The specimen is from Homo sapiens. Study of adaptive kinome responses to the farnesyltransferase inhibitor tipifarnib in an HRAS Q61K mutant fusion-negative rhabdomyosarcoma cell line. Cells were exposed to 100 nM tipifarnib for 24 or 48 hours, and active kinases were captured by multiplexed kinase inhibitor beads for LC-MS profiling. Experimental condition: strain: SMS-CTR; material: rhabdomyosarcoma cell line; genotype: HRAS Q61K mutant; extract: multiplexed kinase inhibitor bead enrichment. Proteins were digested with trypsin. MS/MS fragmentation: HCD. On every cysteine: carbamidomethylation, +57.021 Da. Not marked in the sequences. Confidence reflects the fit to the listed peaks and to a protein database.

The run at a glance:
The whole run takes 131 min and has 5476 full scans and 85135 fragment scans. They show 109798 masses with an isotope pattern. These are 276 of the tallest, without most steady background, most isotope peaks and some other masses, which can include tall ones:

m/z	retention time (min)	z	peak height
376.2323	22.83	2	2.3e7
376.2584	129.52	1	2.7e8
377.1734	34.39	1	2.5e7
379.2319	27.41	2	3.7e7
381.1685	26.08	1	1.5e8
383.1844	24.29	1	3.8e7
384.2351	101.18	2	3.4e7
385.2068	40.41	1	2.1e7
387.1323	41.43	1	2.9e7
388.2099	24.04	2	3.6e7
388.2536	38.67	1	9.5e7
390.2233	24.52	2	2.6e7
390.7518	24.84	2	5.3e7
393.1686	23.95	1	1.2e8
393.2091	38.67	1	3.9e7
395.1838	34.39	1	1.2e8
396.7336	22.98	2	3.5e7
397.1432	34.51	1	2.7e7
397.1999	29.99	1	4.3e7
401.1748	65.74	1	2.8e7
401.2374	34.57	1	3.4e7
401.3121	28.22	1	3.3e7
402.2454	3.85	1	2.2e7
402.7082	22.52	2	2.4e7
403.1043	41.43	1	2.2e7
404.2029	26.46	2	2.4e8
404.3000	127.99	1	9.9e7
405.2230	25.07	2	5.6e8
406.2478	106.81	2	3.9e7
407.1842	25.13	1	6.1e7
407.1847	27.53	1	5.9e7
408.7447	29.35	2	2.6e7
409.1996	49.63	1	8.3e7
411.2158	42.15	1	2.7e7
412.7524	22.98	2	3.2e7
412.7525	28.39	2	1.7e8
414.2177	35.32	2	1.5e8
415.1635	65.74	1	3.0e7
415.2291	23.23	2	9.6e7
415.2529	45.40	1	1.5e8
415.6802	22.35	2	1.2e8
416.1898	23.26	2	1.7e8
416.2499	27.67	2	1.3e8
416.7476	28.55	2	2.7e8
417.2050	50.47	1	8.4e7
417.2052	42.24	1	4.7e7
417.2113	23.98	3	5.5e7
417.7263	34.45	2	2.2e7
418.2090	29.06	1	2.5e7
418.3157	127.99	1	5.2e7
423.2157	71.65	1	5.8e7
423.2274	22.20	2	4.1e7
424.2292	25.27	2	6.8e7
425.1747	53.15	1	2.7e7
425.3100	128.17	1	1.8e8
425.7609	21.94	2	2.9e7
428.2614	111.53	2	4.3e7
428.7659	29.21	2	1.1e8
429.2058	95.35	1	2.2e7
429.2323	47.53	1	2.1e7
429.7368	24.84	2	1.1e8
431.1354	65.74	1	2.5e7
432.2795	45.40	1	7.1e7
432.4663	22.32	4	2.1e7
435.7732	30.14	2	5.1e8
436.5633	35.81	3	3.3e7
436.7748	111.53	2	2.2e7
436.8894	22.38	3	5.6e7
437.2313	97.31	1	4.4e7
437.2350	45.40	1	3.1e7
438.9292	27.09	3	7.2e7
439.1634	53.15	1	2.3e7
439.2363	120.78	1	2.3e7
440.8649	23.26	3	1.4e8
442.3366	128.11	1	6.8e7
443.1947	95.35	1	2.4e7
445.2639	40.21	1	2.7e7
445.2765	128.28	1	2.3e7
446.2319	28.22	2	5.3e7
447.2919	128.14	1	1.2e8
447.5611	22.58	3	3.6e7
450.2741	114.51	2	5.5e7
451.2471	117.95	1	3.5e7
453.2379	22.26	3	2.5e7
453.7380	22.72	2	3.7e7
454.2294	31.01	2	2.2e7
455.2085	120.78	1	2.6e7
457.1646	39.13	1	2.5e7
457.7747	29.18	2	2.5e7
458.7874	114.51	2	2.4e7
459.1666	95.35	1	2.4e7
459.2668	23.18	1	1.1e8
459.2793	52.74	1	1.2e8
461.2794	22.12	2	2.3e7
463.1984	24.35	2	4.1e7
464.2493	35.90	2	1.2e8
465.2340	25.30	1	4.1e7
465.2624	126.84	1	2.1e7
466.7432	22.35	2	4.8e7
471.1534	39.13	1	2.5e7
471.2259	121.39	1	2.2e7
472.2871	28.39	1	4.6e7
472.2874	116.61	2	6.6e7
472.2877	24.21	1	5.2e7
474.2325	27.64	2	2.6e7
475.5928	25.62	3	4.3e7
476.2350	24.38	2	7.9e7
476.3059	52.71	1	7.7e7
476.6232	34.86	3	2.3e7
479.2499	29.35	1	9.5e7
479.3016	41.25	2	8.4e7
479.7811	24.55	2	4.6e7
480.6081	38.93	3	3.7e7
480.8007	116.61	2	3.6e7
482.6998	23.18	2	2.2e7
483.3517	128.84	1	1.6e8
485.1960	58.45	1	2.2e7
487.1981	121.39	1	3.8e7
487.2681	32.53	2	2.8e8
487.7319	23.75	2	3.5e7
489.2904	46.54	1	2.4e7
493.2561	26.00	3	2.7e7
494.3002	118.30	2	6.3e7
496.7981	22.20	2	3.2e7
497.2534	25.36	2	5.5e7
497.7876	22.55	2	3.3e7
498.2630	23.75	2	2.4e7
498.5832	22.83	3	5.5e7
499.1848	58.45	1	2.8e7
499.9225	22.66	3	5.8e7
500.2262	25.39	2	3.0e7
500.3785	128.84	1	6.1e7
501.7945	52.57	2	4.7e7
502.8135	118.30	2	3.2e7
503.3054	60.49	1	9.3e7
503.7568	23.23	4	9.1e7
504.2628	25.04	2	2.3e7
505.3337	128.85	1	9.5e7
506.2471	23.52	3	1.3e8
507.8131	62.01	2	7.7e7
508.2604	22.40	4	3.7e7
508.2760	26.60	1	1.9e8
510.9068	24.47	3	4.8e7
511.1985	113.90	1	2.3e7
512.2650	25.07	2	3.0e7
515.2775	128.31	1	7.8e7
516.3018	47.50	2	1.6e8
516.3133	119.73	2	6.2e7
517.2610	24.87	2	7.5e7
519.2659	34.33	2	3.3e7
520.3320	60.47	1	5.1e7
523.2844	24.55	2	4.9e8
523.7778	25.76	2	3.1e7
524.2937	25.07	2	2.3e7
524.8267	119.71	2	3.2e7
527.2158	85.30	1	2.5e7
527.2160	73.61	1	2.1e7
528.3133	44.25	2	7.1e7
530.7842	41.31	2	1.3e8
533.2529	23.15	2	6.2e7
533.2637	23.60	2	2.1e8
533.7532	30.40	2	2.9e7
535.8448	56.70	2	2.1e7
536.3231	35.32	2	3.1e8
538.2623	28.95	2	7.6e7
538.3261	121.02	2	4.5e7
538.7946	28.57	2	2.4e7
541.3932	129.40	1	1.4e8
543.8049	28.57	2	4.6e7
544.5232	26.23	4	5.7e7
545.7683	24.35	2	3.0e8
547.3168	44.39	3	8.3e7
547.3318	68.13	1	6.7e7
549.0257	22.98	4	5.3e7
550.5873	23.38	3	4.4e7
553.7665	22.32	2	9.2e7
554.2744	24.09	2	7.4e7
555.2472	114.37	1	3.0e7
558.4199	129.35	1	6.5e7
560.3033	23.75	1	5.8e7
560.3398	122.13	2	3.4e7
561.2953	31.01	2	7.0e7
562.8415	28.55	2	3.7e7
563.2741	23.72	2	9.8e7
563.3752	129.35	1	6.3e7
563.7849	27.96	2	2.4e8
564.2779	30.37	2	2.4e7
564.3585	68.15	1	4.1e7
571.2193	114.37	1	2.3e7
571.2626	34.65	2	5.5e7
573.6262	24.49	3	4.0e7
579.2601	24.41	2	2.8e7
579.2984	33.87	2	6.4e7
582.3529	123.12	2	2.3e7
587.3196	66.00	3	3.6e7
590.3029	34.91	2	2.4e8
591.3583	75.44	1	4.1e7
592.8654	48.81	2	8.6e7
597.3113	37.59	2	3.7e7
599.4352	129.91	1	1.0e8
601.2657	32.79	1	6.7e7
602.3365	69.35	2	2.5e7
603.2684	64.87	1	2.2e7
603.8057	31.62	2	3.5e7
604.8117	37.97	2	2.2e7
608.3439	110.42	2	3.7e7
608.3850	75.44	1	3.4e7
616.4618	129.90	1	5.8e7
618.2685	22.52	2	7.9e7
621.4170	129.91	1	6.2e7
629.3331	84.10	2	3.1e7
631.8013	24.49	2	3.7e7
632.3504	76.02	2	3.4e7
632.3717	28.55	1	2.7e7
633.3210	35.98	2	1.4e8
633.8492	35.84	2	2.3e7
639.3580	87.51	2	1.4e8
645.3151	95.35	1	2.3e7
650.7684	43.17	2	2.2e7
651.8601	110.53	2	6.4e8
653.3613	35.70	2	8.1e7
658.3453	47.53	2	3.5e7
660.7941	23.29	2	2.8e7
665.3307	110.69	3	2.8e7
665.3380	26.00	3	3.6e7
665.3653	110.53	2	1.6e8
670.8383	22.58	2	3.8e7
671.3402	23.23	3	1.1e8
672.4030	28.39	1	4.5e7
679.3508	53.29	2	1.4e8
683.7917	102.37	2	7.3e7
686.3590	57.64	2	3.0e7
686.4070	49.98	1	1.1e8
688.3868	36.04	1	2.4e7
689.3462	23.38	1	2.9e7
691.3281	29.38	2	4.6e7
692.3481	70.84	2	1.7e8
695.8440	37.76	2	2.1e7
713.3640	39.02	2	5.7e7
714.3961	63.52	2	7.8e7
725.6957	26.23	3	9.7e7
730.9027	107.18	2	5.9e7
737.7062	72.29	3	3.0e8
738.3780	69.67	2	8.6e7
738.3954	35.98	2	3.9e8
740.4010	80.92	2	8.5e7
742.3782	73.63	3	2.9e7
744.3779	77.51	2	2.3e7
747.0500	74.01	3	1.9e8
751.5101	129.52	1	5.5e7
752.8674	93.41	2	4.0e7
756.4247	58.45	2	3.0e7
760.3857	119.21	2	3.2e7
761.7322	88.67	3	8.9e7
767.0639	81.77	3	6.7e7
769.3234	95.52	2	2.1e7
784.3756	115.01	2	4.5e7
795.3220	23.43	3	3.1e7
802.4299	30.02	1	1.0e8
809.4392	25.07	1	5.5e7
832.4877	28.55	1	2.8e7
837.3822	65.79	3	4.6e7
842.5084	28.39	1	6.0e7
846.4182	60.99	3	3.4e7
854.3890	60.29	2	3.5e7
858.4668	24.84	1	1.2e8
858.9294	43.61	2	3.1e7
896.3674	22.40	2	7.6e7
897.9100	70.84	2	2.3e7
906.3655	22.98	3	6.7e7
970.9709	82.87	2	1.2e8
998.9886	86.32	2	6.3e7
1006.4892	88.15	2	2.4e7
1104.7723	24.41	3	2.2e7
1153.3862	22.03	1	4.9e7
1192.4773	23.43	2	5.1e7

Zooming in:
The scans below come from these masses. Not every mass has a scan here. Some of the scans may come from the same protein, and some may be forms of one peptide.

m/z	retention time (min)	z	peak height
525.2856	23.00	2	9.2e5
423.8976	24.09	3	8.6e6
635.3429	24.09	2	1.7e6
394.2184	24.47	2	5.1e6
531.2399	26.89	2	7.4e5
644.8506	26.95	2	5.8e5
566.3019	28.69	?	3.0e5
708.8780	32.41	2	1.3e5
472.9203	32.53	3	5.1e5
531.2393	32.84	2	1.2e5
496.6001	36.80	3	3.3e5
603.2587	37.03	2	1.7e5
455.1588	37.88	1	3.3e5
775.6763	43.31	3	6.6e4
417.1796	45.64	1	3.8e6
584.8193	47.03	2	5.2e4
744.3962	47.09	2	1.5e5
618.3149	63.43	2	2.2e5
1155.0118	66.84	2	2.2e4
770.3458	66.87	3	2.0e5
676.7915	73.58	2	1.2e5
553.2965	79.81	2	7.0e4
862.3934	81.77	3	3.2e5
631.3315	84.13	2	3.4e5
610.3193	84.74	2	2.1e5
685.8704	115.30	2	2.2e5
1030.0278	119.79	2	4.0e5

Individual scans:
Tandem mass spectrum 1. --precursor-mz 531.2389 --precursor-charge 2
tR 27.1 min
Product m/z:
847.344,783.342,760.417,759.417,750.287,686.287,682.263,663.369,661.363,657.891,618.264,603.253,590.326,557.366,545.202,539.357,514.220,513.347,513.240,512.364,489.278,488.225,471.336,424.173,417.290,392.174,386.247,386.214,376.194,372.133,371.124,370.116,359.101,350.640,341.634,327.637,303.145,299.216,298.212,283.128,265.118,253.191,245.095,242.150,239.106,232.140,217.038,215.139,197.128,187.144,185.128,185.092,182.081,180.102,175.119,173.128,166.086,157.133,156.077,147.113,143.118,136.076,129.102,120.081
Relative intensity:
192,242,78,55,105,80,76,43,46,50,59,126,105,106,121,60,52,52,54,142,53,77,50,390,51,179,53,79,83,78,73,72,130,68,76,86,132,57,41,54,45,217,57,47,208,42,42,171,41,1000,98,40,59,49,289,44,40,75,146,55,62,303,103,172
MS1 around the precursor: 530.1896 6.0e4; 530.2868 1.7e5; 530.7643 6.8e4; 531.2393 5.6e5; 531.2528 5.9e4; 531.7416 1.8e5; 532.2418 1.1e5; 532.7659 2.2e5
Matched peaks: 120.081 = imm(F) | 166.086 = y1 | 187.144 = a2 | 197.128 = b2-H2O | 215.139 = b2 | 303.145 = y2 | 392.174 = y7-CH4SO²⁺ | 424.173 = y7²⁺ | 488.225 = y4 | 545.202 = internal PM(ox)DGQ | 603.253 = y5 | 682.263 = internal PM(ox)DGQH | 686.287 = y6-CH4SO | 750.287 = y6 | 783.342 = y7-CH4SO | 847.344 = y7
Proposed peptides:
1. TIPM(ox)DGQHF: very strong
From: Aldehyde dehydrogenase X, mitochondrial (ALDH1B1, P30837)

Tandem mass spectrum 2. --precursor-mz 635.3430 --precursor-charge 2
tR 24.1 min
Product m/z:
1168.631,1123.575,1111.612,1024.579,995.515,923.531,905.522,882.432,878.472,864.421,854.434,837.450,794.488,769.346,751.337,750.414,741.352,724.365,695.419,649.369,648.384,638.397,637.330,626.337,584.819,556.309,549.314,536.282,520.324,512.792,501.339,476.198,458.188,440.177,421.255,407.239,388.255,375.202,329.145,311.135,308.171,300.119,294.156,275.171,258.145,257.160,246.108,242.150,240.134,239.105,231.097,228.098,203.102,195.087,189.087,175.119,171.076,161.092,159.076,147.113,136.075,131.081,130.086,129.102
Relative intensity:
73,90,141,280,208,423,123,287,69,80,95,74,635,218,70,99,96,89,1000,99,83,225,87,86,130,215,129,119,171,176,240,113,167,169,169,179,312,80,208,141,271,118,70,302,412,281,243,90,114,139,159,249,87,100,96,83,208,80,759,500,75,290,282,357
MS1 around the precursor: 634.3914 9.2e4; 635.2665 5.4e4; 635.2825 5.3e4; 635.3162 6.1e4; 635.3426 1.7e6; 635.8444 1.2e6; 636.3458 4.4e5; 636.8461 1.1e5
Matched peaks: 129.102 = y1-H2O | 130.086 = y1-NH3 | 131.081 = a2 | 147.113 = y1 | 159.076 = b2 | 161.092 = internal ST-CO | 171.076 = internal ST-H2O | 189.087 = internal ST | 195.087 = internal GH | 203.102 = internal TE-CO | 228.098 = b3-H2O | 231.097 = internal TE | 242.150 = internal IQ | 246.108 = b3 | 257.160 = y2-H2O | 258.145 = y2-NH3 | 275.171 = y2 | 294.156 = internal VGH | 308.171 = internal GHL | 329.145 = b4-H2O | 388.255 = y3 | 407.239 = internal VGHL | 421.255 = internal GHLI | 458.188 = b5-H2O | 476.198 = b5 | 501.339 = y4 | 512.792 = y9²⁺ | 556.309 = y10²⁺ | 584.819 = y11²⁺ | 626.337 = precursor-H2O²⁺ | 638.397 = y5 | 695.419 = y6 | 741.352 = a8 | 751.337 = b8-H2O | 769.346 = b8 | 794.488 = y7 | 854.434 = a9 | 864.421 = b9-H2O | 882.432 = b9 | 905.522 = y8-H2O | 923.531 = y8 | 995.515 = b10 | 1024.579 = y9 | 1111.612 = y10 | 1123.575 = b11 | 1168.631 = y11
Proposed peptides:
1. TGSTEVGHLIQK: very strong
From: Aldehyde dehydrogenase X, mitochondrial (ALDH1B1, P30837)

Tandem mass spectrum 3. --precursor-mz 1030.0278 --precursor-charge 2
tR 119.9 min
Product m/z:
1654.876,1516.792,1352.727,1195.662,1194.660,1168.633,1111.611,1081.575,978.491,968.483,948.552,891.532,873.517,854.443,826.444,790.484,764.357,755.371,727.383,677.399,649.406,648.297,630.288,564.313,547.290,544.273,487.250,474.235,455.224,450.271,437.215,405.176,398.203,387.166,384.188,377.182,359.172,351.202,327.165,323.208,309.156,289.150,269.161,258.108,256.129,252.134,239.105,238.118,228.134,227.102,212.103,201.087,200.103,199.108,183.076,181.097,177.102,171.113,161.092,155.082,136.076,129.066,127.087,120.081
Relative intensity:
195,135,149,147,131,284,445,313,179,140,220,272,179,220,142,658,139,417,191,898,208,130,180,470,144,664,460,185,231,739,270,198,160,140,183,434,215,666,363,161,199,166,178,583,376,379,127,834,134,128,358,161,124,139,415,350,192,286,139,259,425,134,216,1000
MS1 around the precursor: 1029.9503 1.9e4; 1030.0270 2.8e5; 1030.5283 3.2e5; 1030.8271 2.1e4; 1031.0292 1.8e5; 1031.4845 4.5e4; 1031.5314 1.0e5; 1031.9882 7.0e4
Matched peaks: 120.081 = imm(F) | 136.076 = imm(Y) | 161.092 = y2 | 183.076 = b2-H2O | 200.103 = y3-H2O | 201.087 = b2 | 238.118 = internal GPT-H2O | 252.134 = internal PPG | 256.129 = internal GPT | 258.108 = b3 | 289.150 = y4 | 327.165 = internal GPTA | 351.202 = internal PPGV | 377.182 = a4 | 387.166 = b4-H2O | 398.203 = internal PTAGA | 405.176 = b4 | 450.271 = internal PPGVV | 487.250 = y6 | 544.273 = y7 | 564.313 = internal PPGVVN | 755.371 = b8 | 764.357 = y9 | 826.444 = a9 | 854.443 = b9 | 968.483 = b10 | 978.491 = y11 | 1081.575 = b11 | 1194.660 = b12 | 1195.662 = b12 iso1 | 1352.727 = b14 | 1654.876 = y18
Proposed peptides:
1. EAGFPPGVVNIITGYGPTAGAA: very strong
From: Aldehyde dehydrogenase X, mitochondrial (ALDH1B1, P30837)

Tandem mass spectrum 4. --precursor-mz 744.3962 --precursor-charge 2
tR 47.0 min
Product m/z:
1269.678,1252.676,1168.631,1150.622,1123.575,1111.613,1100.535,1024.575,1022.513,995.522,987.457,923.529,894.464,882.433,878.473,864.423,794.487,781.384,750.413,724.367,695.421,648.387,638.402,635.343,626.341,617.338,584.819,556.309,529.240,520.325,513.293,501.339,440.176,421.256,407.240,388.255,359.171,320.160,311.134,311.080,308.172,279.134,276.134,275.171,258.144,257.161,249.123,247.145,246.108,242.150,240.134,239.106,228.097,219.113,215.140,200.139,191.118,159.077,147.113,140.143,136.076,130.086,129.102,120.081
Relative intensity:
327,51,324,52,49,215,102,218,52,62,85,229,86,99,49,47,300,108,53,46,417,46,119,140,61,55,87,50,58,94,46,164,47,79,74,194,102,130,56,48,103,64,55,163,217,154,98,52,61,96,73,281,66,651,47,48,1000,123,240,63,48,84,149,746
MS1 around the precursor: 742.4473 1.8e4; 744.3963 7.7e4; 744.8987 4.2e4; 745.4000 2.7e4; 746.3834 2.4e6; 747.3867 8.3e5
Relative to scan 2, the neutral mass is about 218.11 Da heavier. Recurring here: scan 2's y6, y7, y8, y9, y10, y10²⁺, y11 and y11²⁺. Shifted by that mass: that scan's b8 to 987.457 (b10 here), b9 to 1100.535 (b11 here).
Matched peaks: 120.081 = imm(F) | 129.102 = y1-H2O | 130.086 = y1-NH3 | 147.113 = y1 | 159.077 = internal TG | 191.118 = a2 | 219.113 = b2 | 228.097 = internal TGS-H2O | 242.150 = internal IQ | 246.108 = internal TGS | 249.123 = internal FT | 257.161 = y2-H2O | 258.144 = y2-NH3 | 275.171 = y2 | 308.172 = internal GHL | 320.160 = b3 | 359.171 = b4-H2O | 388.255 = y3 | 407.240 = internal VGHL | 421.256 = internal GHLI | 501.339 = y4 | 556.309 = y10²⁺ | 584.819 = y11²⁺ | 626.341 = y12-H2O²⁺ | 635.343 = y12²⁺ | 638.402 = y5 | 695.421 = y6 | 794.487 = y7 | 923.529 = y8 | 987.457 = b10 | 1024.575 = y9 | 1100.535 = b11 | 1111.613 = y10 | 1150.622 = y11-H2O | 1168.631 = y11 | 1269.678 = y12
Proposed peptides:
1. AFTGSTEVGHLIQK: very strong
From: Aldehyde dehydrogenase X, mitochondrial (ALDH1B1, P30837)

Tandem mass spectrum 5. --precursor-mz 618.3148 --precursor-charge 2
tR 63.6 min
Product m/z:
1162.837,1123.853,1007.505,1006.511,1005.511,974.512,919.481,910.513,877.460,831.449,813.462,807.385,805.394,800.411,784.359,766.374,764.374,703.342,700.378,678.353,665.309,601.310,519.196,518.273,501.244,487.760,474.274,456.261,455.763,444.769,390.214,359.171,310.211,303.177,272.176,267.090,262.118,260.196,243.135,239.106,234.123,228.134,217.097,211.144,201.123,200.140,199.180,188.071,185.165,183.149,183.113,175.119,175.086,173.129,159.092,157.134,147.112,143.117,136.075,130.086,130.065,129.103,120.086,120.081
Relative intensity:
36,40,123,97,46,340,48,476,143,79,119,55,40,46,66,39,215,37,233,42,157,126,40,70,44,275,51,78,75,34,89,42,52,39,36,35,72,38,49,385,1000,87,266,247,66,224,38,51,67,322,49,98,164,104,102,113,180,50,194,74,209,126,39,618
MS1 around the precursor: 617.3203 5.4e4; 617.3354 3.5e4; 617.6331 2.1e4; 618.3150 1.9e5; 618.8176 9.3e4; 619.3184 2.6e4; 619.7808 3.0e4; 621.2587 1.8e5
Matched peaks: 120.081 = imm(F) | 129.103 = y1-H2O | 130.086 = y1-NH3 | 147.112 = y1 | 159.092 = imm(W) | 234.123 = a2 | 262.118 = b2 | 310.211 = internal PLV | 359.171 = b3 | 390.214 = y3 | 455.763 = y8-CH4SO²⁺ | 456.261 = y8-CH4SO²⁺ iso1 | 487.760 = y8²⁺ | 501.244 = y4-NH3 | 518.273 = y4 | 601.310 = y5-CH4SO | 665.309 = y5 | 700.378 = y6-CH4SO | 764.374 = y6 | 813.462 = y7-CH4SO | 877.460 = y7 | 910.513 = y8-CH4SO | 974.512 = y8
Proposed peptides:
1. NFPLVM(ox)QGWK: very strong
From: Aldehyde dehydrogenase X, mitochondrial (ALDH1B1, P30837)

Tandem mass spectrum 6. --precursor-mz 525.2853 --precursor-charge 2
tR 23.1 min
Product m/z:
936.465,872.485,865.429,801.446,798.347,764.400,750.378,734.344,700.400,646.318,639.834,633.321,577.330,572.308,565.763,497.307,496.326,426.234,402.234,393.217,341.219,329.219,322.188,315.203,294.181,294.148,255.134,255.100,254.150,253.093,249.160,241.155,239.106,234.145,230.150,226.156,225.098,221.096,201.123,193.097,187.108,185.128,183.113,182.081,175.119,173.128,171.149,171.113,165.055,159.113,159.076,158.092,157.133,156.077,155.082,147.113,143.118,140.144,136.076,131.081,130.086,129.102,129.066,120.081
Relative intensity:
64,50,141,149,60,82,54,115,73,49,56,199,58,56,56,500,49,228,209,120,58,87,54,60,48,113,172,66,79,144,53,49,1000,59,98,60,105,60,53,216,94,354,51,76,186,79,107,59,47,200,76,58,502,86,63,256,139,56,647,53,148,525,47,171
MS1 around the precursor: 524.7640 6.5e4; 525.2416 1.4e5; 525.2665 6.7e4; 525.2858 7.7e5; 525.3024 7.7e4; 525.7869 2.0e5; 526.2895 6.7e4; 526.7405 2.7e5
Matched peaks: 129.102 = y1-H2O | 130.086 = y1-NH3 | 147.113 = y1 | 157.133 = a2 | 185.128 = b2 | 230.150 = y2-CH4SO | 294.148 = y2 | 329.219 = y3-CH4SO | 393.217 = y3 | 700.400 = y7-CH4SO | 764.400 = y7 | 801.446 = y8-CH4SO | 872.485 = y9-CH4SO
Proposed peptides:
1. LATGNTVVM(ox)K: strong
From: Aldehyde dehydrogenase X, mitochondrial (ALDH1B1, P30837)

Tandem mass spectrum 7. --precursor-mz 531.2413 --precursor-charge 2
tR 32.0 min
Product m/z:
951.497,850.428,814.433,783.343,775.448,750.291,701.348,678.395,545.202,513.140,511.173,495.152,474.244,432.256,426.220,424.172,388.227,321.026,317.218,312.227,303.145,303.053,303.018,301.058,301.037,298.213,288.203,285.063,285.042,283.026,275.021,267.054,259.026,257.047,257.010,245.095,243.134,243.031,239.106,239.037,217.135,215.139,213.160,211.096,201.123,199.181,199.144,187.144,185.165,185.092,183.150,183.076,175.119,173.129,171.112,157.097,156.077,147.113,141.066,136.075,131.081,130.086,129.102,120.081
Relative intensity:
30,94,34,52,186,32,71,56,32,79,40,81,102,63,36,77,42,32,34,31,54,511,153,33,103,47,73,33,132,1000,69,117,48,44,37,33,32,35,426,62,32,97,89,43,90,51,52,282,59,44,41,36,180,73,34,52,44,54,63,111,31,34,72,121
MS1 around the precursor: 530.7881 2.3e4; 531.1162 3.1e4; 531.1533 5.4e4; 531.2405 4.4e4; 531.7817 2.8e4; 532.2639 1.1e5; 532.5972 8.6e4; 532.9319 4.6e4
Matched peaks: none
Proposed peptides: not identified

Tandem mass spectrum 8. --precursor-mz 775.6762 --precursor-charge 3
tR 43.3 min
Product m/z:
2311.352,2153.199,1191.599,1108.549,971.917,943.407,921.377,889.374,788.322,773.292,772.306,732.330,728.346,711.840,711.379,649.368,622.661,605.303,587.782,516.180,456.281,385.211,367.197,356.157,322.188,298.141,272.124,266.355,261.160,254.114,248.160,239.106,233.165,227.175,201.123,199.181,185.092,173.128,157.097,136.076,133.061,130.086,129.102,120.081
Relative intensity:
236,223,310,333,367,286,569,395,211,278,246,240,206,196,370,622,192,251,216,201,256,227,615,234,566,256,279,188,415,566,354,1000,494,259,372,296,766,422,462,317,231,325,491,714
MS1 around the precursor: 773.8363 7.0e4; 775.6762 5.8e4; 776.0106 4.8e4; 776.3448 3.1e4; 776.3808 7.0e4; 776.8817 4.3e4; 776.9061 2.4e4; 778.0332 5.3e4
Matched peaks: 157.097 = a2 | 185.092 = b2 | 254.114 = b3-H2O | 272.124 = b3 | 356.157 = y3 | 367.197 = b4-H2O | 385.211 = b4 | 516.180 = y4 | 773.292 = y6 | 889.374 = y16-CH4SO²⁺ | 921.377 = y16²⁺ | 943.407 = y8
Proposed peptides:
1. SPSIVLADADM(ox)EHAVEQCHEA: strong
From: Aldehyde dehydrogenase X, mitochondrial (ALDH1B1, P30837)

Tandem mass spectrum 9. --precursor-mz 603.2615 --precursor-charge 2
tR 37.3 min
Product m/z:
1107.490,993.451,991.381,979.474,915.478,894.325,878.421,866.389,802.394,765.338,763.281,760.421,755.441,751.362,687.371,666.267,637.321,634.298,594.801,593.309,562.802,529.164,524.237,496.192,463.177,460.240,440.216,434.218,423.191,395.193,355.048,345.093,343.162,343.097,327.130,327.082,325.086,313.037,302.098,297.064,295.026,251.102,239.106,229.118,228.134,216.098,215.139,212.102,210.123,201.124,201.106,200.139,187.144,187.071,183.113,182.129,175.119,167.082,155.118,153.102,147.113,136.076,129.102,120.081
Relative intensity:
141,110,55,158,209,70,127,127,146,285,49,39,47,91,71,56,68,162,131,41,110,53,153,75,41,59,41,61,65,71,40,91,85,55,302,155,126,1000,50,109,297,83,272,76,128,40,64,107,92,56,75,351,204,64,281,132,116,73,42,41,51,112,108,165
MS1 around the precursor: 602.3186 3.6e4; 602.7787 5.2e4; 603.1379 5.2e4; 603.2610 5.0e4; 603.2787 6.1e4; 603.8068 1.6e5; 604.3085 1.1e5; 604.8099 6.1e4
Relative to scan 1, this peptide measures about 144.05 Da heavier. Shared peaks include that scan's b2. Shifted by that mass, divided by the ion's charge: that scan's y6 to 894.325 (y7 here), y7 to 991.381 (y8 here), y7²⁺ to 496.192 (y8²⁺ here).
Matched peaks: 120.081 = imm(F) | 187.144 = a2 | 215.139 = b2 | 463.177 = y3 | 496.192 = y8²⁺ | 763.281 = y6 | 894.325 = y7 | 991.381 = y8
Proposed peptides:
1. TIPMDGQHFC: weak
From: Aldehyde dehydrogenase X, mitochondrial (ALDH1B1, P30837), if the peptide is right

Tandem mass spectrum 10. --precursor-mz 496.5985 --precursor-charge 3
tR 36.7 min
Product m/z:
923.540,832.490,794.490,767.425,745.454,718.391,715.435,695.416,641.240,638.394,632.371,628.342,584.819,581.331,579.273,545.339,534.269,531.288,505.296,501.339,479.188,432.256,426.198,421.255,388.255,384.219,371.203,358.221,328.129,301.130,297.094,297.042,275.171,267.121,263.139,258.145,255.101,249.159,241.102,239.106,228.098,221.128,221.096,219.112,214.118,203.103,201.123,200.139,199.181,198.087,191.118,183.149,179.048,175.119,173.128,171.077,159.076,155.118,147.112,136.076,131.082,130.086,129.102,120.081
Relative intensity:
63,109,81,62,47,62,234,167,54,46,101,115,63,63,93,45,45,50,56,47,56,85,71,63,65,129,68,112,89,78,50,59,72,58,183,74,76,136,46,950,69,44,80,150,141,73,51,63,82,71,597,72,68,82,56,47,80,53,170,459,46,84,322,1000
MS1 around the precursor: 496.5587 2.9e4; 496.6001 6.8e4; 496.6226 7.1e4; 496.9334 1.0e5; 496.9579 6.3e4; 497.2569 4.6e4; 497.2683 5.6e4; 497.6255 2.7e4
Same neutral mass as scan 4, at another charge, but 10 min earlier. Recurring here: that scan's y1, y2, y3, y4, y5, y6, y7 and y11²⁺.
Matched peaks: 120.081 = imm(F) | 129.102 = y1-H2O | 130.086 = y1-NH3 | 147.112 = y1 | 191.118 = a2 | 219.112 = b2 | 258.145 = y2-NH3 | 275.171 = y2 | 388.255 = y3 | 421.255 = internal GHLI | 501.339 = y4 | 584.819 = y11²⁺ | 638.394 = y5 | 695.416 = y6 | 794.490 = y7
Proposed peptides:
1. AFTGSTEVGHLIQK: very strong
From: Aldehyde dehydrogenase X, mitochondrial (ALDH1B1, P30837)

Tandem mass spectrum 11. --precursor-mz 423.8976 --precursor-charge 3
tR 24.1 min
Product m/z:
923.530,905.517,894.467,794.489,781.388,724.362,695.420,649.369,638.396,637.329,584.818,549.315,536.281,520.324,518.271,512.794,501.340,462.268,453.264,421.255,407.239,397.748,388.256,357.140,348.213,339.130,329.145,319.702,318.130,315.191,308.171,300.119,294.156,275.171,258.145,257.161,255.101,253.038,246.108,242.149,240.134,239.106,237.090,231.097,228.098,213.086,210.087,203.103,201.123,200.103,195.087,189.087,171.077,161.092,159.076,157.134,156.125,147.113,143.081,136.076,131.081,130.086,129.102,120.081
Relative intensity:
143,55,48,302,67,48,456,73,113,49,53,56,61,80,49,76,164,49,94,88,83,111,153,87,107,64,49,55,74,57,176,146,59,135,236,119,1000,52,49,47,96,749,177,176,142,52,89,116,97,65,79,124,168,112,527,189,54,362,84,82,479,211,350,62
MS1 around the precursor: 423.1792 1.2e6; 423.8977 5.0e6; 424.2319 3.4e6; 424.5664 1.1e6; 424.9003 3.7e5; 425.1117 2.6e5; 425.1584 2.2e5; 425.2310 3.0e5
The same neutral mass as scan 2, in a different charge state and at about the same time. Recurring here: scan 2's y3, y4, y5, y6, y7, y8, y9²⁺ and y11²⁺.
Matched peaks: 129.102 = y1-H2O | 130.086 = y1-NH3 | 131.081 = a2 | 147.113 = y1 | 159.076 = b2 | 161.092 = internal ST-CO | 171.077 = internal ST-H2O | 189.087 = internal ST | 195.087 = internal GH | 203.103 = internal TE-CO | 213.086 = internal TE-H2O | 228.098 = b3-H2O | 231.097 = internal TE | 242.149 = internal IQ | 246.108 = b3 | 257.161 = y2-H2O | 258.145 = y2-NH3 | 275.171 = y2 | 294.156 = internal VGH | 300.119 = internal STE-H2O | 308.171 = internal GHL | 318.130 = internal STE | 319.702 = y5²⁺ | 329.145 = b4-H2O | 348.213 = y6²⁺ | 388.256 = y3 | 397.748 = y7²⁺ | 407.239 = internal VGHL | 421.255 = internal GHLI | 453.264 = y8-H2O²⁺ | 462.268 = y8²⁺ | 501.340 = y4 | 512.794 = y9²⁺ | 584.818 = y11²⁺ | 638.396 = y5 | 695.420 = y6 | 794.489 = y7 | 905.517 = y8-H2O | 923.530 = y8
Proposed peptides:
1. TGSTEVGHLIQK: very strong
From: Aldehyde dehydrogenase X, mitochondrial (ALDH1B1, P30837)

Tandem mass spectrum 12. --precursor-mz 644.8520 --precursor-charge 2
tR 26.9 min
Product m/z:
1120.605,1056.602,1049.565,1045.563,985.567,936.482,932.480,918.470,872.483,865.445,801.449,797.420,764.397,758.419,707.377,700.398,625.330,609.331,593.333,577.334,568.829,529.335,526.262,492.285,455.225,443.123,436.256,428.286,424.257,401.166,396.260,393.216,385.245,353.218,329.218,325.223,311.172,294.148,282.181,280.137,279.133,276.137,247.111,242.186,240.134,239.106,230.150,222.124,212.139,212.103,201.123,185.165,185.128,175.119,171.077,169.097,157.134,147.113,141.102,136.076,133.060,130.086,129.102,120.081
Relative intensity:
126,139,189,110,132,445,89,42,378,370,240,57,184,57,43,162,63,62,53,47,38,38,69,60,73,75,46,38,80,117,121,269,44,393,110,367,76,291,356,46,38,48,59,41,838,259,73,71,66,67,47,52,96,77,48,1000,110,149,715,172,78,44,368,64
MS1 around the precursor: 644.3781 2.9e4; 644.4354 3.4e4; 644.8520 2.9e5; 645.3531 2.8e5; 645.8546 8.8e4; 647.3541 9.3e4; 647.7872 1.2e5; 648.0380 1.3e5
Compared with scan 6, this peptide measures about 239.13 Da heavier. Shared peaks include that scan's y1, y2, y3 and y7. Shifted by that mass: scan 6's b2 to 424.257 (b5 here).
Matched peaks: 129.102 = y1-H2O | 130.086 = y1-NH3 | 141.102 = a2 | 147.113 = y1 | 157.134 = internal AL-CO | 169.097 = b2 | 185.128 = internal AL | 201.123 = internal TV | 212.139 = a3 | 222.124 = b3-H2O | 230.150 = y2-CH4SO | 240.134 = b3 | 247.111 = internal VM(ox) | 276.137 = y2-H2O | 282.181 = internal PAL | 294.148 = y2 | 325.223 = a4 | 329.218 = y3-CH4SO | 353.218 = b4 | 393.216 = y3 | 396.260 = a5 | 424.257 = b5 | 428.286 = y4-CH4SO | 492.285 = y4 | 529.335 = y5-CH4SO | 577.334 = y12-CH4SO²⁺ | 593.333 = y5 | 609.331 = y12²⁺ | 700.398 = y7-CH4SO | 707.377 = y6 | 764.397 = y7 | 797.420 = b9 | 801.449 = y8-CH4SO | 865.445 = y8 | 872.483 = y9-CH4SO | 918.470 = y9-H2O | 936.482 = y9 | 985.567 = y10-CH4SO | 1049.565 = y10 | 1056.602 = y11-CH4SO | 1120.605 = y11
Proposed peptides:
1. APALATGNTVVM(ox)K: very strong
From: Aldehyde dehydrogenase X, mitochondrial (ALDH1B1, P30837)

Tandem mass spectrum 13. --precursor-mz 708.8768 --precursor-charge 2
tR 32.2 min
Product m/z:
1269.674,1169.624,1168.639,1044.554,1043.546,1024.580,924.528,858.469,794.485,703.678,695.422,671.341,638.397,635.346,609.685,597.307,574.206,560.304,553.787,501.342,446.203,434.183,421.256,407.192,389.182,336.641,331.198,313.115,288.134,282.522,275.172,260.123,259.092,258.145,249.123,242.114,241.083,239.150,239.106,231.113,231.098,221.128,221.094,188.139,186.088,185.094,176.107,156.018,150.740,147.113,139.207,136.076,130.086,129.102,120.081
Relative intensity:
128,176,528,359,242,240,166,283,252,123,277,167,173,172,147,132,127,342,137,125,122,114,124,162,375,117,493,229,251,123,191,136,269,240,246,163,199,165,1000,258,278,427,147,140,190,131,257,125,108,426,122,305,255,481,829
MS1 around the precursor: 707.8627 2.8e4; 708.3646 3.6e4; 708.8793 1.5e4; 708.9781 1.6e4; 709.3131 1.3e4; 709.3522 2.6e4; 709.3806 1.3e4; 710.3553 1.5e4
Relative to scan 10, this peptide measures about 71.03 Da lighter. Shared peaks include that scan's y1, y2, y4, y5, y6 and y7.
Matched peaks: 120.081 = imm(F) | 129.102 = y1-H2O | 130.086 = y1-NH3 | 147.113 = y1 | 221.128 = a2 | 231.113 = b2-H2O | 249.123 = b2 | 258.145 = y2-NH3 | 275.172 = y2 | 288.134 = b3-H2O | 421.256 = internal GHLI | 501.342 = y4 | 635.346 = y12²⁺ | 638.397 = y5 | 695.422 = y6 | 794.485 = y7 | 1024.580 = y9 | 1168.639 = y11 | 1269.674 = y12
Proposed peptides:
1. FTGSTEVGHLIQK: very strong
From: Aldehyde dehydrogenase X, mitochondrial (ALDH1B1, P30837)

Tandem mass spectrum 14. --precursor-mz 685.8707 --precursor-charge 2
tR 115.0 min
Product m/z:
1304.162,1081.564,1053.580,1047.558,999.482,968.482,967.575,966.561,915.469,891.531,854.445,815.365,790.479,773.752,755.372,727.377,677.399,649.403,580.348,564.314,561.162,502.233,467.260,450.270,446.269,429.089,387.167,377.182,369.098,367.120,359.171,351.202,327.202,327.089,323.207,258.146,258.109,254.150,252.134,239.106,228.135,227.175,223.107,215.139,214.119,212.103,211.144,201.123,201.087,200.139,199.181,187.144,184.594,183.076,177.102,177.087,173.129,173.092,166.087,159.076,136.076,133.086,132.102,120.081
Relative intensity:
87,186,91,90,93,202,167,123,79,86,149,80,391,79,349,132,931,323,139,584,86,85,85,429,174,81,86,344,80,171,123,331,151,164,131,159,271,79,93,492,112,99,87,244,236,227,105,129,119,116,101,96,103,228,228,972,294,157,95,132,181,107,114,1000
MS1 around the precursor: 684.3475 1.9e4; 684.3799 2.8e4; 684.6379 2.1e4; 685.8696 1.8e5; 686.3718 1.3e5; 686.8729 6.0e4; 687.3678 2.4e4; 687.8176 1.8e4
Against scan 3, this peptide measures about 688.31 Da lighter. Shared peaks include that scan's b2, b3, b8, b9, b10 and b11. Moved by the same mass: that scan's y18 to 966.561 (y10 here).
Matched peaks: 120.081 = imm(F) | 159.076 = y2-H2O | 173.092 = a2 | 177.087 = y2 | 183.076 = b2-H2O | 201.087 = b2 | 252.134 = internal PPG | 254.150 = internal PGV | 258.109 = b3 | 327.202 = internal VNI | 351.202 = internal PPGV | 387.167 = b4-H2O | 450.270 = internal PPGVV | 467.260 = internal PGVVN | 502.233 = b5 | 564.314 = internal PPGVVN | 580.348 = internal PGVVNI | 727.377 = a8 | 755.372 = b8 | 854.445 = b9 | 966.561 = y10 | 968.482 = b10 | 1081.564 = b11
Proposed peptides:
1. EAGFPPGVVNIITG: very strong
From: Aldehyde dehydrogenase X, mitochondrial (ALDH1B1, P30837)

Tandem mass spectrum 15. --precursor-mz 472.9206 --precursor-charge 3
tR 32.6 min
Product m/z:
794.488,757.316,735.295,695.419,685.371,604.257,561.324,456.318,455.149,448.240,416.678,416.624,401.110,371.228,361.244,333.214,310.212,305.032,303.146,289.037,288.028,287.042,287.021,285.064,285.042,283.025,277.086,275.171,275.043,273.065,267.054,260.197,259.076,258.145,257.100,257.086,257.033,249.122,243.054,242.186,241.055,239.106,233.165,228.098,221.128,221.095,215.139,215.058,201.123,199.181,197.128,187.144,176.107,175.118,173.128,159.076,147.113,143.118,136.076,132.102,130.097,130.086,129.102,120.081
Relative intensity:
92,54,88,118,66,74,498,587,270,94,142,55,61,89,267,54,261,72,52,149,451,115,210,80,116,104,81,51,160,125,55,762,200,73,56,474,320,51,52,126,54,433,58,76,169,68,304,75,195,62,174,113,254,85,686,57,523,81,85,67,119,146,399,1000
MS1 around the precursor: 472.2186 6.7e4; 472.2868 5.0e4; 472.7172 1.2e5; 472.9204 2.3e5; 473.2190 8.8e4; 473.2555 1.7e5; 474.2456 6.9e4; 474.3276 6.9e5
The same neutral mass as scan 13, at another charge and at about the same time. Shared peaks include that scan's b2, y1, y2, y6 and y7.
Matched peaks: 120.081 = imm(F) | 129.102 = y1-H2O | 130.086 = y1-NH3 | 147.113 = y1 | 221.128 = a2 | 249.122 = b2 | 258.145 = y2-NH3 | 275.171 = y2 | 371.228 = y3-NH3 | 695.419 = y6 | 794.488 = y7
Proposed peptides:
1. FTGSTEVGHLIQK: strong
From: Aldehyde dehydrogenase X, mitochondrial (ALDH1B1, P30837)

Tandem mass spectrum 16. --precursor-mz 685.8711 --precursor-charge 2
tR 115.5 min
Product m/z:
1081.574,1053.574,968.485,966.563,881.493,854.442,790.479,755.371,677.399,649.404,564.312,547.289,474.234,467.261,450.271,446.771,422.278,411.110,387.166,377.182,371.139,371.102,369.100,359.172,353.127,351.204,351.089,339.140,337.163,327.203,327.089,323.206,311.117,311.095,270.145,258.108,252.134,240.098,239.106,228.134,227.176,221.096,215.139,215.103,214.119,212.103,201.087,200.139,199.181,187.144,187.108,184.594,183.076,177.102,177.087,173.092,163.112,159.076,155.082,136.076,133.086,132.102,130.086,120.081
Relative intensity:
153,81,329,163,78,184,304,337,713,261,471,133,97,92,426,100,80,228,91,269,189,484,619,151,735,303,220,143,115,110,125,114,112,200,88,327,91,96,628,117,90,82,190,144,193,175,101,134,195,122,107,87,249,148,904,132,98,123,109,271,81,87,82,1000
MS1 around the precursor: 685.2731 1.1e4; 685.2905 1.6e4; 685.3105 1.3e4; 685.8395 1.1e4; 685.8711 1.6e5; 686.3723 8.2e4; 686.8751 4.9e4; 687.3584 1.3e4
The same precursor as scan 14. Recurring here: scan 14's b2, b3, b8, b9, b10, b11, y2 and y10.
Matched peaks: 120.081 = imm(F) | 159.076 = y2-H2O | 173.092 = a2 | 177.087 = y2 | 183.076 = b2-H2O | 201.087 = b2 | 240.098 = b3-H2O | 252.134 = internal PPG | 258.108 = b3 | 327.203 = internal VNI | 351.204 = internal PPGV | 387.166 = b4-H2O | 450.271 = internal PPGVV | 467.261 = internal PGVVN | 564.312 = internal PPGVVN | 755.371 = b8 | 854.442 = b9 | 966.563 = y10 | 968.485 = b10 | 1053.574 = a11 | 1081.574 = b11
Proposed peptides:
1. EAGFPPGVVNIITG: very strong
From: Aldehyde dehydrogenase X, mitochondrial (ALDH1B1, P30837)

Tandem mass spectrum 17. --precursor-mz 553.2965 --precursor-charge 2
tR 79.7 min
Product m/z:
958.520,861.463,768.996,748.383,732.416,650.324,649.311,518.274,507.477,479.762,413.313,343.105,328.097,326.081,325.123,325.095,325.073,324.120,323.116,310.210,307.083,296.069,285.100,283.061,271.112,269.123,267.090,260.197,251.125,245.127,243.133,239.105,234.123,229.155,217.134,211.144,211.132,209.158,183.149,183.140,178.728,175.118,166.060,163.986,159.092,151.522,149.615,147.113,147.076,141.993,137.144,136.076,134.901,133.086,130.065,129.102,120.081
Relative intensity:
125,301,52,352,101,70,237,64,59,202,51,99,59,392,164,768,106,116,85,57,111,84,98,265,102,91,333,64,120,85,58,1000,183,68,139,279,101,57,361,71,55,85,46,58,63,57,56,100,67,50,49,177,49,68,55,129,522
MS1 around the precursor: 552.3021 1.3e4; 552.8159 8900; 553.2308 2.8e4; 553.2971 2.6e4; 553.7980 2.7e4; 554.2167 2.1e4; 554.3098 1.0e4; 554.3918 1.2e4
Matched peaks: 120.081 = imm(F) | 129.102 = y1-H2O | 147.113 = y1 | 159.092 = imm(W) | 217.134 = a2 | 245.127 = b2 | 251.125 = y4-NH3²⁺ | 310.210 = internal PLV | 479.762 = y8²⁺ | 518.274 = y4 | 649.311 = y5 | 748.383 = y6 | 861.463 = y7 | 958.520 = y8
Proposed peptides:
1. FPLVMQGWK: very strong
From: Aldehyde dehydrogenase X, mitochondrial (ALDH1B1, P30837)

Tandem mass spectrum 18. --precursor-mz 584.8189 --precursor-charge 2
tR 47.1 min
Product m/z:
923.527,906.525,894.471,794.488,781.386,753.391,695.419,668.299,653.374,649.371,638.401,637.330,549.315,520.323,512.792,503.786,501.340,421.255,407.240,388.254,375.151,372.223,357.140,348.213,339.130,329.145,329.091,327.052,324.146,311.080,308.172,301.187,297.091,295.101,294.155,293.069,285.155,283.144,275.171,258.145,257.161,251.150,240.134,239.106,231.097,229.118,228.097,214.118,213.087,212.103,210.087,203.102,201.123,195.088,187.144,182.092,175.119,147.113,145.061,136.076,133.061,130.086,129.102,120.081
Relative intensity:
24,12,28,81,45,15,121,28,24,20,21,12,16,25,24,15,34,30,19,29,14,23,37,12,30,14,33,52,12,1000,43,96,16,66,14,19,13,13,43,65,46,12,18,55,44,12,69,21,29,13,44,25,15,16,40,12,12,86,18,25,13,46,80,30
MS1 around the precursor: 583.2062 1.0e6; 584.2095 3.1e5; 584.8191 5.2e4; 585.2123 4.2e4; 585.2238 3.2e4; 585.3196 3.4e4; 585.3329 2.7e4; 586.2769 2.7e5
Relative to scan 11, this peptide measures about 101.05 Da lighter. The peaks in common include that scan's y3, y4, y5, y6, y6²⁺, y7, y8 and y9²⁺. Shifted by that mass: that scan's b3 to 145.061 (b2 here).
Matched peaks: 129.102 = y1-H2O | 130.086 = y1-NH3 | 145.061 = b2 | 147.113 = y1 | 228.097 = b3-H2O | 257.161 = y2-H2O | 258.145 = y2-NH3 | 275.171 = y2 | 294.155 = internal VGH | 308.172 = internal GHL | 348.213 = y6²⁺ | 357.140 = b4-H2O | 375.151 = b4 | 388.254 = y3 | 407.240 = internal VGHL | 421.255 = internal GHLI | 501.340 = y4 | 503.786 = y9-H2O²⁺ | 512.792 = y9²⁺ | 638.401 = y5 | 668.299 = b7 | 695.419 = y6 | 753.391 = a8 | 781.386 = b8 | 794.488 = y7 | 894.471 = b9 | 923.527 = y8
Proposed peptides:
1. GSTEVGHLIQK: very strong
From: Aldehyde dehydrogenase X, mitochondrial (ALDH1B1, P30837)

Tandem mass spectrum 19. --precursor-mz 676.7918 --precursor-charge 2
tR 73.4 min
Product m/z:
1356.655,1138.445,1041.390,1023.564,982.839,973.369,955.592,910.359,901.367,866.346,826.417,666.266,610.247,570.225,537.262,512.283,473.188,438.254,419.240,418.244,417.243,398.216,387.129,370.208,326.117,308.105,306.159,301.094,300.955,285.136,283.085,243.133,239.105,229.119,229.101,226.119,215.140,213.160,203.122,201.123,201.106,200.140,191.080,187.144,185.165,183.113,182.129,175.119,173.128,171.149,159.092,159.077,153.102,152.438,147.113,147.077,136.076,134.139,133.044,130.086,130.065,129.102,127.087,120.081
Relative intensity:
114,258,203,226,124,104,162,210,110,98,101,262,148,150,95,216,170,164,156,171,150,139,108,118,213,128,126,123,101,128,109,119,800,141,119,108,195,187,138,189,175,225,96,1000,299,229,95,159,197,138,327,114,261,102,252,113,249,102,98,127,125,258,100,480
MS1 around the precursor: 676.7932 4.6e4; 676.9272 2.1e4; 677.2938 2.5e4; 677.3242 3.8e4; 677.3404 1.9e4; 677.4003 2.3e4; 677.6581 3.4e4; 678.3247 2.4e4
Compared with scan 1, this peptide measures about 291.11 Da heavier. The peaks in common include that scan's b2. Shifted by that mass: scan 1's y6 to 1041.390 (y8 here), y7 to 1138.445 (y9 here).
Matched peaks: 120.081 = imm(F) | 133.044 = imm(C(cam)) | 187.144 = a2 | 215.140 = b2 | 308.105 = y2-H2O | 326.117 = y2 | 473.188 = y3 | 610.247 = y4 | 666.266 = internal PMDGQH | 910.359 = y7 | 1041.390 = y8 | 1138.445 = y9
Proposed peptides:
1. TIPMDGQHFCF: strong
From: Aldehyde dehydrogenase X, mitochondrial (ALDH1B1, P30837)

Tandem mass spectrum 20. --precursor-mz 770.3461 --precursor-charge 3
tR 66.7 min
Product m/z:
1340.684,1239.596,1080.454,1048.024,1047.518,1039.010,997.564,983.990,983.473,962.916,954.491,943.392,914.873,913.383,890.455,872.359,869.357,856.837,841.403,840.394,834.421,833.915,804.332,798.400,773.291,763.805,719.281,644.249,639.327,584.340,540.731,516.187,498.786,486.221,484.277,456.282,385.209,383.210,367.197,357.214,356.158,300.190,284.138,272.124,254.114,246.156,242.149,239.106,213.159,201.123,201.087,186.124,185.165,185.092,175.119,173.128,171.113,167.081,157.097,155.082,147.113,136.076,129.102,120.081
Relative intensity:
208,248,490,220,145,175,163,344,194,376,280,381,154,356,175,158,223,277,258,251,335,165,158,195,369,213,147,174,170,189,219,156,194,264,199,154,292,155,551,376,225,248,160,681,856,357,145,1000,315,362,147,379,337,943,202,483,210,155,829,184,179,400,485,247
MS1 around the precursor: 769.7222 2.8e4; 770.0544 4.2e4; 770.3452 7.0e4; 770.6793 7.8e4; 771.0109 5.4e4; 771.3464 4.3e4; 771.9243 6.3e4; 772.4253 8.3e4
Relative to scan 8, the neutral mass is about 15.99 Da lighter. The peaks in common include scan 8's b2, b3, b4, y3, y4, y6 and y8. Moved by the same mass, divided by the ion's charge: that scan's y16²⁺ to 913.383.
Matched peaks: 157.097 = a2 | 167.081 = b2-H2O | 171.113 = internal AV | 173.128 = internal SI-CO | 185.092 = b2 | 185.165 = internal IV-CO | 201.087 = y2-H2O | 201.123 = internal SI | 213.159 = internal IV | 254.114 = b3-H2O | 272.124 = b3 | 300.190 = internal SIV | 356.158 = y3 | 357.214 = a4 | 367.197 = b4-H2O | 385.209 = b4 | 456.282 = a5 | 484.277 = b5 | 516.187 = y4 | 540.731 = y9²⁺ | 644.249 = y5 | 719.281 = y12-H2O²⁺ | 763.805 = y13²⁺ | 773.291 = y6 | 856.837 = y15²⁺ | 872.359 = y7 | 913.383 = y16²⁺ | 943.392 = y8 | 962.916 = y17²⁺ | 1080.454 = y9
Proposed peptides:
1. SPSIVLADADMEHAVEQCHEA: very strong
From: Aldehyde dehydrogenase X, mitochondrial (ALDH1B1, P30837)

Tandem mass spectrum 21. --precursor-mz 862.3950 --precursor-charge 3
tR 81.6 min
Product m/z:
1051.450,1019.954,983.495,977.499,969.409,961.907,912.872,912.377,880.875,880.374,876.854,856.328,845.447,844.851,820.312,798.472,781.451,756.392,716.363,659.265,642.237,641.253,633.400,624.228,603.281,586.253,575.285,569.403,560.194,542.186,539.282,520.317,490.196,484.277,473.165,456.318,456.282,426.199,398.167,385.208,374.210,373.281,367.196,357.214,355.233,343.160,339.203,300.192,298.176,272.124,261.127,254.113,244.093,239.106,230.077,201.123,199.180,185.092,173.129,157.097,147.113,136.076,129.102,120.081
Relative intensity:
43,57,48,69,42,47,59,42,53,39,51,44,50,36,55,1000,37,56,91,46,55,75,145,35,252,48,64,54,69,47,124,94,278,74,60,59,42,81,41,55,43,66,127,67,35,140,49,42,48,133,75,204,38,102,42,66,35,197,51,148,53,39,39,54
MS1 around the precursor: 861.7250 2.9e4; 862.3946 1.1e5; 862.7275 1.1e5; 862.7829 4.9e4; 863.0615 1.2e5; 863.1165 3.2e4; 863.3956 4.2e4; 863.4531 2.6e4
Compared with scan 8, the neutral mass is about 260.16 Da heavier. Recurring here: scan 8's b2, b3 and b4. Moved by the same mass, divided by the ion's charge: scan 8's y16²⁺ to 1051.450 (y18²⁺ here).
Matched peaks: 120.081 = imm(F) | 157.097 = a2 | 185.092 = b2 | 254.113 = b3-H2O | 272.124 = b3 | 357.214 = a4 | 367.196 = b4-H2O | 385.208 = b4 | 456.282 = a5 | 484.277 = b5 | 1051.450 = y18²⁺
Proposed peptides:
1. SPSIVLADADM(ox)EHAVEQCHEALF: weak
From: Aldehyde dehydrogenase X, mitochondrial (ALDH1B1, P30837), if the peptide is right

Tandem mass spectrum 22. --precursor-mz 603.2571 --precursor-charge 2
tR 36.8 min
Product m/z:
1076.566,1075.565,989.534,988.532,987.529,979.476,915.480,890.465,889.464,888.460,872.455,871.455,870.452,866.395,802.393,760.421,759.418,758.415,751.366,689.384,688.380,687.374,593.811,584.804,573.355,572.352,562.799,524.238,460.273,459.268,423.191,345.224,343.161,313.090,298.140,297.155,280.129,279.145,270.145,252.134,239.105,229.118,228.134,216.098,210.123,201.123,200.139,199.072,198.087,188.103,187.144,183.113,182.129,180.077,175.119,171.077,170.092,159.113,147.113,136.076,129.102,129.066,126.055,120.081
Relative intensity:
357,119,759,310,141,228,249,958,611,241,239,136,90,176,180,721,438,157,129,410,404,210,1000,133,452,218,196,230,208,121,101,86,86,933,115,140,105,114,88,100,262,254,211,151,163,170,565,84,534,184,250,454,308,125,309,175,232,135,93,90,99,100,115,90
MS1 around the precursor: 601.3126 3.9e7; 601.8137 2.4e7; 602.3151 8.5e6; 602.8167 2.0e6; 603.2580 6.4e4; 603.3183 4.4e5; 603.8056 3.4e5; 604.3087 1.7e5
Matched peaks: 120.081 = imm(F) | 187.144 = a2
Proposed peptides:
1. TIPMDGQHFC: weak
From: Aldehyde dehydrogenase X, mitochondrial (ALDH1B1, P30837), if the peptide is right

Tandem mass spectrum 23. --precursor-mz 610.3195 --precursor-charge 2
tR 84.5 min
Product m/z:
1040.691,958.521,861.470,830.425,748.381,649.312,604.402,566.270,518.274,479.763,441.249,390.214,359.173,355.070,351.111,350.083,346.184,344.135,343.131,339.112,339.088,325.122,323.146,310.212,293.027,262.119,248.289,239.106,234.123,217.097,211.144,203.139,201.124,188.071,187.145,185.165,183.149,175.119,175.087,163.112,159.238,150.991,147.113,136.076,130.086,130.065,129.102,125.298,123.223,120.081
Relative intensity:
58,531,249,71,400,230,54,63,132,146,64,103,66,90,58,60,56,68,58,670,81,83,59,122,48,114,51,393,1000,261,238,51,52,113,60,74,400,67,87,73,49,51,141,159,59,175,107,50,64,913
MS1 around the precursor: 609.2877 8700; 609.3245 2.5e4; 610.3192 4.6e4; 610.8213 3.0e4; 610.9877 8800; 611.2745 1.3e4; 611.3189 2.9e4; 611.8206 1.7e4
Against scan 5, this peptide measures about 15.99 Da lighter. The peaks in common include scan 5's b2, b3, y1, y3 and y4. Moved by the same mass, divided by the ion's charge: that scan's y5 to 649.312, y6 to 748.381, y7 to 861.470, y8 to 958.521, y8²⁺ to 479.763.
Matched peaks: 120.081 = imm(F) | 129.102 = y1-H2O | 130.086 = y1-NH3 | 147.113 = y1 | 183.149 = internal PL-CO | 211.144 = internal PL | 234.123 = a2 | 262.119 = b2 | 310.212 = internal PLV | 359.173 = b3 | 390.214 = y3 | 479.763 = y8²⁺ | 518.274 = y4 | 649.312 = y5 | 748.381 = y6 | 830.425 = b7 | 861.470 = y7 | 958.521 = y8
Proposed peptides:
1. NFPLVMQGWK: very strong
From: Aldehyde dehydrogenase X, mitochondrial (ALDH1B1, P30837)

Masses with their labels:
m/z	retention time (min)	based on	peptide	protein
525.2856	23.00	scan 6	LATGNTVVM(ox)K	ALDH1B1
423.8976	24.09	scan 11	TGSTEVGHLIQK	ALDH1B1
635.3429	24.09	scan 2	TGSTEVGHLIQK	ALDH1B1
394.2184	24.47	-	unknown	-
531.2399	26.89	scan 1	TIPM(ox)DGQHF	ALDH1B1
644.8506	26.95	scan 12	APALATGNTVVM(ox)K	ALDH1B1
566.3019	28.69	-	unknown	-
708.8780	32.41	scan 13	FTGSTEVGHLIQK	ALDH1B1
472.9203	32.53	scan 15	FTGSTEVGHLIQK	ALDH1B1
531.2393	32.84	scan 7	unknown	-
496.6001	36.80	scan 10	AFTGSTEVGHLIQK	ALDH1B1
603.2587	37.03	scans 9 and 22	TIPMDGQHFC (uncertain)	ALDH1B1, if the peptide is right
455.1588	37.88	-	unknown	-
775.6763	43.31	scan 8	SPSIVLADADM(ox)EHAVEQCHEA	ALDH1B1
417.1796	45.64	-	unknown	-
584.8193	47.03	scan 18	GSTEVGHLIQK	ALDH1B1
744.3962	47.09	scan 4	AFTGSTEVGHLIQK	ALDH1B1
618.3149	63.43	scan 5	NFPLVM(ox)QGWK	ALDH1B1
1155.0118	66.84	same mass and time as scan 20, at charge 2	SPSIVLADADMEHAVEQCHEA	ALDH1B1
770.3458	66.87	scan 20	SPSIVLADADMEHAVEQCHEA	ALDH1B1
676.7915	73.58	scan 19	TIPMDGQHFCF	ALDH1B1
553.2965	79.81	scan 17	FPLVMQGWK	ALDH1B1
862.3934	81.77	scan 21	SPSIVLADADM(ox)EHAVEQCHEALF (uncertain)	ALDH1B1, if the peptide is right
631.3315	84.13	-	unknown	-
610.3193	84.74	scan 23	NFPLVMQGWK	ALDH1B1
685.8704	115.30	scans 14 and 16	EAGFPPGVVNIITG	ALDH1B1
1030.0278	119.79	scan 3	EAGFPPGVVNIITGYGPTAGAA	ALDH1B1

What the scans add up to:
- Scans 1, 2, 3, 4, 5, 6, 8, 10, 11, 12, 13, 14, 15, 16, 17, 18, 19, 20 and 23: 13 peptides of Aldehyde dehydrogenase X, mitochondrial (ALDH1B1, P30837). These scans cover residues 160-170, 186-195, 197-209, 227-248, 259-272 and 290-310 of its 517 residues. Scans 9, 21 and 22 may belong here too.